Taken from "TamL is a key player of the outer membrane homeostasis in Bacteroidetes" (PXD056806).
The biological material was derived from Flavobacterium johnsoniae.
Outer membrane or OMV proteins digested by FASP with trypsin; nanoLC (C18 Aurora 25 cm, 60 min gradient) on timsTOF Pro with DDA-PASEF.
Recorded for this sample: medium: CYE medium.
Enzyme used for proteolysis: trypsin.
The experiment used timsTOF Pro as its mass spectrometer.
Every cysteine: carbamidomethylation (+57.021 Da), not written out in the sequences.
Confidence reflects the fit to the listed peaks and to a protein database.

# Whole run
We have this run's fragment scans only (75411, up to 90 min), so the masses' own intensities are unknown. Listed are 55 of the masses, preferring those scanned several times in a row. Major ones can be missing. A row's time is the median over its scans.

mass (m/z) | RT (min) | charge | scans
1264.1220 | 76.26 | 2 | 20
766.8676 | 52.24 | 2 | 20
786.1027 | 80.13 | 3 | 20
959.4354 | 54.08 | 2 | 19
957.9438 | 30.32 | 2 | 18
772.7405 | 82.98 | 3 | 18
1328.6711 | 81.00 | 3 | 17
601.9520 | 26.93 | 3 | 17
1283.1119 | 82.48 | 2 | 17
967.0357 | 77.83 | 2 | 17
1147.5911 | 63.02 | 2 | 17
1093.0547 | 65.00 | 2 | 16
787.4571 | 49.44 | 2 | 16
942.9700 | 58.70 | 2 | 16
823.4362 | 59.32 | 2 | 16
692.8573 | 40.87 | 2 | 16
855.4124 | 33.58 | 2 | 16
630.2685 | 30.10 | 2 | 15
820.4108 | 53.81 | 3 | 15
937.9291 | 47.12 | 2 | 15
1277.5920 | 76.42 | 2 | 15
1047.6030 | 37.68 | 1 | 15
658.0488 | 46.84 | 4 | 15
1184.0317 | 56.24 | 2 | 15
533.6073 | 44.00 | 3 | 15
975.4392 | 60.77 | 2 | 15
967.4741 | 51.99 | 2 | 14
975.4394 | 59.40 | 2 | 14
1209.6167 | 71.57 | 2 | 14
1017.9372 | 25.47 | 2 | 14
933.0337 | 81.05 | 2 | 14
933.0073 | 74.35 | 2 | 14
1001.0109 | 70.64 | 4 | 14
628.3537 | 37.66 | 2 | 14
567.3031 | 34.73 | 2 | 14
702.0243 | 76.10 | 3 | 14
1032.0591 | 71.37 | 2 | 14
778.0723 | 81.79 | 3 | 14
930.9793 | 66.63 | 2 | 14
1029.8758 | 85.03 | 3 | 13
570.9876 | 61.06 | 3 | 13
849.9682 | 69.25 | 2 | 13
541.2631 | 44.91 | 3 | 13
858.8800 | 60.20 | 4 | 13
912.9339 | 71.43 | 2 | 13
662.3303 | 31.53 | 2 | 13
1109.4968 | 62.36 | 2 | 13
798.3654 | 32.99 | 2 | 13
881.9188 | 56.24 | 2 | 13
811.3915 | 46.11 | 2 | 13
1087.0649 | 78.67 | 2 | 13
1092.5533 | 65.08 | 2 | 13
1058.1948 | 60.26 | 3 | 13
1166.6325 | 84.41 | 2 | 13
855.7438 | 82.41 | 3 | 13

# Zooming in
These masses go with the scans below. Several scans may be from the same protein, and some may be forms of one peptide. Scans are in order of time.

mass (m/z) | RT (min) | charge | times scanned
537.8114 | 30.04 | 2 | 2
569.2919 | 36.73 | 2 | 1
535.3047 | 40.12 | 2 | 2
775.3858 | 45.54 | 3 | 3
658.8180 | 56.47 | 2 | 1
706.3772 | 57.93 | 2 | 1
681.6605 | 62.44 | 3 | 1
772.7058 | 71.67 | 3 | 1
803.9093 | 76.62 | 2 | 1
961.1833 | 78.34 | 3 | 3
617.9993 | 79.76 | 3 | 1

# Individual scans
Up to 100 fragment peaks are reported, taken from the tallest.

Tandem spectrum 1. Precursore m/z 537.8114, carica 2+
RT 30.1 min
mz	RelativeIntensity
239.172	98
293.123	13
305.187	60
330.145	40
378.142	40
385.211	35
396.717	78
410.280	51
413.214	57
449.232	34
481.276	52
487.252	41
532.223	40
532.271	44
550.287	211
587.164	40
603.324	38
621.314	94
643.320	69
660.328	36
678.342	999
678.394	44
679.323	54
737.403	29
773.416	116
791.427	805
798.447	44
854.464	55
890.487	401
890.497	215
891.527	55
Explained peaks: 305.187 is y3 +TGK, 449.232 is y5 +GS, 550.287 is y6 +T, 621.314 is y7 +A, 678.342 is y8 +G, 791.427 is y9 +I, 890.497 is y10 +V, 532.271 is y6-H2O, 660.328 is y8-H2O, 773.416 is y9-H2O
Candidate: ALVIGATGSTGK - near certain
From: NAD(P)-binding domain-containing protein (Fjoh_3938, A5FCX2)

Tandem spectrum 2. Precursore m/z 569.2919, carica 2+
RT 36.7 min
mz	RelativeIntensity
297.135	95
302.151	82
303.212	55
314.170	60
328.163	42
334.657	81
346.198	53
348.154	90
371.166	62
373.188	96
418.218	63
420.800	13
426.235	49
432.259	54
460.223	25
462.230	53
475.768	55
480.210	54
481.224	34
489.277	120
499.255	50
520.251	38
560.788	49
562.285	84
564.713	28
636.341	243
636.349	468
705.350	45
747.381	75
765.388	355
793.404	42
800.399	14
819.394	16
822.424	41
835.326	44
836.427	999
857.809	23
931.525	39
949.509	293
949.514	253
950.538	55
Explained peaks: 303.212 is y2 +KR, 432.259 is y3 +E, 489.277 is y4 +G, 636.349 is y5 +F, 765.388 is y6 +E, 836.427 is y7 +A, 949.509 is y8 +L, 302.151 is b3 +GML, 373.188 is b4 +A, 747.381 is y6-H2O, 819.394 is y7-NH3, 314.170 is LAE internal, 348.154 is AEF internal
Candidate: GMLAEFGEKR - near certain
From: Pyruvate dehydrogenase E1 component beta subunit (SAMN05444388_101466, A0A1B2TXN7)

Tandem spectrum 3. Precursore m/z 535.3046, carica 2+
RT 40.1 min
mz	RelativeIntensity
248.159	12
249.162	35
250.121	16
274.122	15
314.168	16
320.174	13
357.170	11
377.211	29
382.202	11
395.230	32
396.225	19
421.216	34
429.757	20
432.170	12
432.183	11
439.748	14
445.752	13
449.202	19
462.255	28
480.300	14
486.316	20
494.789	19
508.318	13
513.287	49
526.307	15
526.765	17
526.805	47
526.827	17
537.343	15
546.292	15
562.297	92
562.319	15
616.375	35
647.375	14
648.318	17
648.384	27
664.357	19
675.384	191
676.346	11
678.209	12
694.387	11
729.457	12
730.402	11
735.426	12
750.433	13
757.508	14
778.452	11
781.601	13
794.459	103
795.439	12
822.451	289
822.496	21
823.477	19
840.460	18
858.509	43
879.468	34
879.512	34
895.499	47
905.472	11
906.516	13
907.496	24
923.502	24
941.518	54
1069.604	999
Explained peaks: 248.159 is y2 +TK, 395.230 is y3 +F, 508.318 is y4 +L, 750.433 is y6 +EL, 320.174 is b2 +YR, 562.297 is b4 +EL, 675.384 is b5 +L, 822.451 is b6 +F, 923.502 is b7 +T, 462.255 is b7++, 377.211 is y3-H2O, 432.183 is b3-NH3, 905.472 is b7-H2O, 421.216 is a3, 794.459 is a6, 526.307 is p-H2O++, 1069.604 is p
Candidate: YRELLFTK - near certain
From: Glutamine synthetase, catalytic region (Fjoh_2345, A5FHE2)

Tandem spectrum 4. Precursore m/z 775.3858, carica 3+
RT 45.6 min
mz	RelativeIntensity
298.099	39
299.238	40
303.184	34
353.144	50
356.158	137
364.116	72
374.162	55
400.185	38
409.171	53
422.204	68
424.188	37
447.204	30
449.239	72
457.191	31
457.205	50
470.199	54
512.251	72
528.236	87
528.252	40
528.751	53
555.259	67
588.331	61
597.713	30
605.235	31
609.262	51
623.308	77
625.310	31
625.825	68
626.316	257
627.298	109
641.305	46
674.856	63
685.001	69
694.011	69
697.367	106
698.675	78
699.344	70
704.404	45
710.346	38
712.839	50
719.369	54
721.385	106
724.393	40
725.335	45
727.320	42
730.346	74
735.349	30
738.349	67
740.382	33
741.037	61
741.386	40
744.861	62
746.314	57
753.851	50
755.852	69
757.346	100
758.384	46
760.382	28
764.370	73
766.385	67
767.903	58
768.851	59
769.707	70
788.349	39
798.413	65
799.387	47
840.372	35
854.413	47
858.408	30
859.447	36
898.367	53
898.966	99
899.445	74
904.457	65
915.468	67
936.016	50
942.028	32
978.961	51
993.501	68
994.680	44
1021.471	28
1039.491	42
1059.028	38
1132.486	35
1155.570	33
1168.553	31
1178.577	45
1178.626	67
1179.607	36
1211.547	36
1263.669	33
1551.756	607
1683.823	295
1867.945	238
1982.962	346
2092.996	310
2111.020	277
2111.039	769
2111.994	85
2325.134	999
Explained peaks: 512.251 is y4, 697.367 is y6 +GK, 798.413 is y7 +T, 528.751 is y9++ +EE, 1155.570 is y10 +V, 1683.823 is y15, 898.966 is y16++ +I, 1867.945 is y17 +A, 1982.962 is y18 +D, 2111.020 is y19 +Q, 457.205 is b4, 528.236 is b5 +A, 699.344 is b13++, 1551.756 is y14-NH3, 2092.996 is y19-H2O, 623.308 is b6-H2O, 738.349 is b7-H2O, 625.825 is b12-H2O++, 626.316 is b12-NH3++, 769.707 is p-NH3+++
Candidate: NVQDAIDEGKVVEETGKYSSR - near certain
From: Sulfate adenylyltransferase subunit 2 (SAMN05444388_101436, A0A1B2TXX3)

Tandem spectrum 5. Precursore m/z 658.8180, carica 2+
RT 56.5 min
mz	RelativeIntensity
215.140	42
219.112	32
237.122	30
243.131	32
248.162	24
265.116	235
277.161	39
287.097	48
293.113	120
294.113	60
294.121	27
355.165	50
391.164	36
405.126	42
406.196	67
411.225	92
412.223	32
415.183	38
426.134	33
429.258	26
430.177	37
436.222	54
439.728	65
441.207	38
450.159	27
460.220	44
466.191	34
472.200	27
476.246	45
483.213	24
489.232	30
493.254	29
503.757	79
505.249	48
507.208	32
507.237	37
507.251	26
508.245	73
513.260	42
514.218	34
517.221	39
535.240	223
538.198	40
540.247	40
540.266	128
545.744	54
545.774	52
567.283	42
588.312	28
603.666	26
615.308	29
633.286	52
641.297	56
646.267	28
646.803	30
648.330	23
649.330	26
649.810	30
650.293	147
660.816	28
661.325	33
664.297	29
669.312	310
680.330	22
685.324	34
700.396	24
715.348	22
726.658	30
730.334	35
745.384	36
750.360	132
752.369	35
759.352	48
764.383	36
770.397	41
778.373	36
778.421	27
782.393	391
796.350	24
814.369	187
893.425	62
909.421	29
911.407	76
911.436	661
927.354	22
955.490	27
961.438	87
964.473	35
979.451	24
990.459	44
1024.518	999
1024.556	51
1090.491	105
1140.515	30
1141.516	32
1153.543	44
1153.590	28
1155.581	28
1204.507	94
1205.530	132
Explained peaks: 248.162 is y2 +TK, 411.225 is y3 +Y, 540.266 is y4 +E, 669.312 is y5 +E, 782.393 is y6 +L, 911.436 is y7 +E, 1024.518 is y8 +I, 293.113 is b2 +YE, 406.196 is b3 +I, 535.240 is b4 +E, 648.330 is b5 +L, 764.383 is y6-H2O, 893.425 is y7-H2O, 503.757 is y8-H2O++, 517.221 is b4-H2O, 759.352 is b6-H2O, 265.116 is a2, 649.810 is p-H2O++, 650.293 is p-NH3++
Candidate: YEIELEEYTK - near certain
From: Glutamine synthetase, catalytic region (Fjoh_2345, A5FHE2)

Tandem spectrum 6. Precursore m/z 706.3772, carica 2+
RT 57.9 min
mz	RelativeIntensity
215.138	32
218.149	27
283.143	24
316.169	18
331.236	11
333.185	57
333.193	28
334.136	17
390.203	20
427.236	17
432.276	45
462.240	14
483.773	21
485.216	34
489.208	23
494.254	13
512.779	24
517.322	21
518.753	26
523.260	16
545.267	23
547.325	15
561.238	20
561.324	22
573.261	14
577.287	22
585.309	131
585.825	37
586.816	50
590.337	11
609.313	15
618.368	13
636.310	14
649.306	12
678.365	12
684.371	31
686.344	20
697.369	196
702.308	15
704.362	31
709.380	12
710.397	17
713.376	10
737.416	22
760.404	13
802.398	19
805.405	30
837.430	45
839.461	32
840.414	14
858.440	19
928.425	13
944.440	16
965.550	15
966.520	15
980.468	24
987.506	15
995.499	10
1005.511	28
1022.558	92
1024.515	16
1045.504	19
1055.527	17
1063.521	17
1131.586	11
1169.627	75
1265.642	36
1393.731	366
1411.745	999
Explained peaks: 218.149 is y2 +AK, 331.236 is y3 +I, 432.276 is y4 +T, 561.324 is y5 +E, 837.430 is y7 +EF, 1022.558 is y9 +GK, 1169.627 is y10 +F, 585.309 is y10++, 390.203 is b3 +EIF, 704.362 is b6 +GKE, 980.468 is b8 +FE, 1265.642 is b11 +TIA, 1005.511 is y9-NH3, 686.344 is b6-H2O, 1063.521 is b9-H2O, 215.138 is a2, 697.369 is p-H2O++, 1411.745 is p, 333.193 is FGK internal
Candidate: EIFGKEFETIAK - near certain
From: Glutamine synthetase, catalytic region (Fjoh_2345, A5FHE2)

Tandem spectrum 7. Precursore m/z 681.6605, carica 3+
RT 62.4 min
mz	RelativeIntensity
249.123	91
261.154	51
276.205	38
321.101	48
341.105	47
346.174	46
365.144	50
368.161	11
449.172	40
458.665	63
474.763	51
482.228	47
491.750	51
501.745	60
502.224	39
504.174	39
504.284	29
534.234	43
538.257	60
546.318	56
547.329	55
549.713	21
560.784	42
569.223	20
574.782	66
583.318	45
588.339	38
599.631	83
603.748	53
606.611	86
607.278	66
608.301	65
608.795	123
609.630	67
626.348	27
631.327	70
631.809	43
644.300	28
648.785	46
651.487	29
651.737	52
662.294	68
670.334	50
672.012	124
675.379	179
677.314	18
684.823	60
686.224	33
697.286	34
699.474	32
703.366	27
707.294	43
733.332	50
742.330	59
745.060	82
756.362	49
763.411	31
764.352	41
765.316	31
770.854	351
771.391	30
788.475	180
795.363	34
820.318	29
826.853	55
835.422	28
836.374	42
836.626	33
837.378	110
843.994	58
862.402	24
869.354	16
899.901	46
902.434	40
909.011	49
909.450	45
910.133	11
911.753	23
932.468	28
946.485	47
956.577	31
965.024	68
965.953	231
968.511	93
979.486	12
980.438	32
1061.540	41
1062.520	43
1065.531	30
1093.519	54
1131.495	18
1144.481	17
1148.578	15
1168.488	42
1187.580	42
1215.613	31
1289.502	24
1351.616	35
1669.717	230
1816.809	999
Explained peaks: 546.318 is y5, 675.379 is y6 +E, 932.468 is y8 +AW, 1061.540 is y9 +E, 1148.578 is y10 +S, 574.782 is y10++, 684.823 is y12++ +GY, 742.330 is y13++ +D, 770.854 is y14++ +G, 1669.717 is y15 +E, 1816.809 is y16 +F, 1351.616 is y12-NH3, 733.332 is y13-H2O++, 826.853 is y15-NH3++, 899.901 is y16-H2O++
Candidate: ILFEGDGYSEAWEKEAAK - near certain
From: Glutamine synthetase, catalytic region (Fjoh_2345, A5FHE2)

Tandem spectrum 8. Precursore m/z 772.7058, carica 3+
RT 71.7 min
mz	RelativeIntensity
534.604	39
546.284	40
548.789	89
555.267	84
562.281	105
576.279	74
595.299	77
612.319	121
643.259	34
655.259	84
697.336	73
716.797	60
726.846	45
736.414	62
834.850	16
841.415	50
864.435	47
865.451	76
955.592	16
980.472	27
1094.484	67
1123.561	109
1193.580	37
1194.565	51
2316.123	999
Explained peaks: 864.435 is y7, 1094.484 is y9 +DD, 1193.580 is y10 +V, 655.259 is b5, 1123.561 is b9, 562.281 is b9++, 726.846 is b12++ +VDD, 2316.123 is p
Candidate: NHCDKLELLVDDESWTLTK - toss-up
From: Glutamine synthetase, catalytic region (Fjoh_2345, A5FHE2), if the peptide is right

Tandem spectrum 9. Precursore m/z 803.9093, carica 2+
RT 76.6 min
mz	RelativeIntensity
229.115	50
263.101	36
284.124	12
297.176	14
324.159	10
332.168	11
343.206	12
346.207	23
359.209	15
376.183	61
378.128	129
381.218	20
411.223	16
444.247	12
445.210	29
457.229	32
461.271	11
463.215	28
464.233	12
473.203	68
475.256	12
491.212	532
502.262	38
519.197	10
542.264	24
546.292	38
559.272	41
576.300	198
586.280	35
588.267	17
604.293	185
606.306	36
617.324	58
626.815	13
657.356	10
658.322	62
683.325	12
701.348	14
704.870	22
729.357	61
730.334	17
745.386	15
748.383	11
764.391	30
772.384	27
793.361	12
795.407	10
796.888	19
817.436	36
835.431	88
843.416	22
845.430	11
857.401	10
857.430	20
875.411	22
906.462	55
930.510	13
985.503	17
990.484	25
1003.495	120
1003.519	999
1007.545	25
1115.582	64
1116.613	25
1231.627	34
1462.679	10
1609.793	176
Explained peaks: 346.207 is y3 +AQK, 475.256 is y4 +E, 546.292 is y5 +A, 617.324 is y6 +A, 764.391 is y7 +F, 835.431 is y8 +A, 906.462 is y9 +A, 1003.519 is y10 +P, 502.262 is y10++, 1116.613 is y11 +I, 1231.627 is y12 +D, 229.115 is b2 +ID, 376.183 is b3 +F, 491.212 is b4 +D, 604.293 is b5 +I, 701.348 is b6 +P, 772.384 is b7 +A, 843.416 is b8 +A, 990.484 is b9 +F, 985.503 is y10-H2O, 473.203 is b4-H2O, 586.280 is b5-H2O, 463.215 is a4, 576.300 is a5, 795.407 is p-NH3++, 263.101 is DF internal, 378.128 is DFD internal
Candidate: IDFDIPAAFAAEAQK - near certain
From: NAD(P)-binding domain-containing protein (Fjoh_3938, A5FCX2)

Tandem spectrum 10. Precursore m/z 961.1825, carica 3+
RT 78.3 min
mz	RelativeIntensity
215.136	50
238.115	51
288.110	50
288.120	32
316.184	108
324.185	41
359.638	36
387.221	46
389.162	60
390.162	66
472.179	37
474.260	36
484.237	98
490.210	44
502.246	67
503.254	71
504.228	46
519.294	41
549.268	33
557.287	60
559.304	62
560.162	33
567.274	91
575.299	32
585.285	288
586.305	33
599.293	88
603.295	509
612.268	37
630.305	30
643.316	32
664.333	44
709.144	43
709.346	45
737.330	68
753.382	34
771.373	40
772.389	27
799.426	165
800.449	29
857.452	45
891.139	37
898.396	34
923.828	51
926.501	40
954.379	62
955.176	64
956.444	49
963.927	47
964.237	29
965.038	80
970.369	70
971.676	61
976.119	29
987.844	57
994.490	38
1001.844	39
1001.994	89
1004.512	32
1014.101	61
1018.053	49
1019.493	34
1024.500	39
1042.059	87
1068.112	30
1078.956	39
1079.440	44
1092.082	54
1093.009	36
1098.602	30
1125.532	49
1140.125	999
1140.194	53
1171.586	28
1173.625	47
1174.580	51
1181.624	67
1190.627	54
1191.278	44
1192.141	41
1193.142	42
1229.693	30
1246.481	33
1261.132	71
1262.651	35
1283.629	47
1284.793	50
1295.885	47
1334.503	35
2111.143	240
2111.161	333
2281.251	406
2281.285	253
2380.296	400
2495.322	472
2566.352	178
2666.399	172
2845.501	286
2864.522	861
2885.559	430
Explained peaks: 799.426 is y8, 1098.602 is y10 +WL, 2111.161 is y19, 1140.125 is y21++ +PA, 2380.296 is y22 +T, 1190.627 is y22++, 2495.322 is y23 +D, 2566.352 is y24 +A, 215.136 is b2 +IT, 316.184 is b3 +T, 387.221 is b4 +A, 502.246 is b5 +D, 603.295 is b6 +T, 771.373 is b8 +PA, 1042.059 is b19++, 1181.624 is y22-H2O++, 484.237 is b5-H2O, 585.285 is b6-H2O, 753.382 is b8-H2O, 575.299 is a6, 955.176 is p-H2O+++, 389.162 is TTAD internal
Candidate: ITTADTPAPYSPVLLKDWLPNAGDVVK - very likely
From: Pyruvate dehydrogenase E1 component beta subunit (SAMN05444388_101466, A0A1B2TXN7)

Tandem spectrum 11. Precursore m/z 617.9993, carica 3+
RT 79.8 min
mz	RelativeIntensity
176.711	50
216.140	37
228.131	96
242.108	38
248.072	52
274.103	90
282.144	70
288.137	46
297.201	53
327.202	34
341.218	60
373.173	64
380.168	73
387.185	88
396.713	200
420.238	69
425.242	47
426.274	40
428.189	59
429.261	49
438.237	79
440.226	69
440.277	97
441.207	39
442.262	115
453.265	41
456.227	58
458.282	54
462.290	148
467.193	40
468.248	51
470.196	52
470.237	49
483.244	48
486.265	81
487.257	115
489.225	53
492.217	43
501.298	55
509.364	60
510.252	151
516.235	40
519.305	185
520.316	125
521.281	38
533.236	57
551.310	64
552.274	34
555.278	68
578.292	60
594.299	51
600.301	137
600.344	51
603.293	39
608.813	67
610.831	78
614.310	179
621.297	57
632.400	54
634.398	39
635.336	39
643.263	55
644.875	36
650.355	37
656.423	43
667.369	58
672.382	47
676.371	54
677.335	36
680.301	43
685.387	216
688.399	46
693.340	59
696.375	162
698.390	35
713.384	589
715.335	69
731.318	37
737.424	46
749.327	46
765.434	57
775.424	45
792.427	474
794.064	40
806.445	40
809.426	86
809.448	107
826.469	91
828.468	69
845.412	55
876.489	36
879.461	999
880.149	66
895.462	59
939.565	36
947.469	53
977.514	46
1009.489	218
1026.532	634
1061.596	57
Explained peaks: 462.290 is y4, 519.305 is y5 +G, 632.400 is y6 +L, 792.427 is y7 +C, 396.713 is y7++, 879.461 is y8 +S, 440.226 is y8++, 1026.532 is y9 +F, 228.131 is b2 +NL, 341.218 is b3 +I, 442.262 is b4 +T, 614.310 is b6 +GD, 713.384 is b7 +V, 826.469 is b8 +L, 501.298 is y5-H2O, 1009.489 is y9-NH3, 610.831 is y11-H2O++, 425.242 is b4-NH3, 809.448 is b8-NH3, 685.387 is a7, 274.103 is TGD internal, 373.173 is TGDV internal, 387.185 is ITGD internal
Candidate: NLITGDVLFSCLGTTLK - near certain
From: NAD(P)-binding domain-containing protein (Fjoh_3938, A5FCX2)

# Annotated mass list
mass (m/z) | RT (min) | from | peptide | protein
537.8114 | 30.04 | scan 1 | ALVIGATGSTGK | NAD(P)-binding domain-containing protein (A5FCX2)
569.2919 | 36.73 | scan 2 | GMLAEFGEKR | Pyruvate dehydrogenase E1 component beta subunit (A0A1B2TXN7)
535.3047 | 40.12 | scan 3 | YRELLFTK | Glutamine synthetase, catalytic region (A5FHE2)
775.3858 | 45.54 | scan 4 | NVQDAIDEGKVVEETGKYSSR | Sulfate adenylyltransferase subunit 2 (A0A1B2TXX3)
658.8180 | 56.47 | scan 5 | YEIELEEYTK | Glutamine synthetase, catalytic region (A5FHE2)
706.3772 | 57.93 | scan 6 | EIFGKEFETIAK | Glutamine synthetase, catalytic region (A5FHE2)
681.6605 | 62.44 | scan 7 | ILFEGDGYSEAWEKEAAK | Glutamine synthetase, catalytic region (A5FHE2)
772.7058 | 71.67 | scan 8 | NHCDKLELLVDDESWTLTK (uncertain) | Glutamine synthetase, catalytic region (A5FHE2), if the peptide is right
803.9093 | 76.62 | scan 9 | IDFDIPAAFAAEAQK | NAD(P)-binding domain-containing protein (A5FCX2)
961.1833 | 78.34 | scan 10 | ITTADTPAPYSPVLLKDWLPNAGDVVK | Pyruvate dehydrogenase E1 component beta subunit (A0A1B2TXN7)
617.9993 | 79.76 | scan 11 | NLITGDVLFSCLGTTLK | NAD(P)-binding domain-containing protein (A5FCX2)

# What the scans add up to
- Scans 1, 9 and 11: 3 peptides of NAD(P)-binding domain-containing protein (Fjoh_3938, A5FCX2). These scans cover residues 3-14, 59-75 and 86-100 of its 212 residues.
- Scans 2 and 10: 2 peptides of Pyruvate dehydrogenase E1 component beta subunit (SAMN05444388_101466, A0A1B2TXN7). These scans cover residues 43-52 and 291-317 of its 325 residues.
- Scans 3, 5, 6 and 7: 4 peptides of Glutamine synthetase, catalytic region (Fjoh_2345, A5FHE2). These scans cover residues 533-550, 590-599, 636-647 and 722-729 of its 729 residues. Scan 8 may belong here too.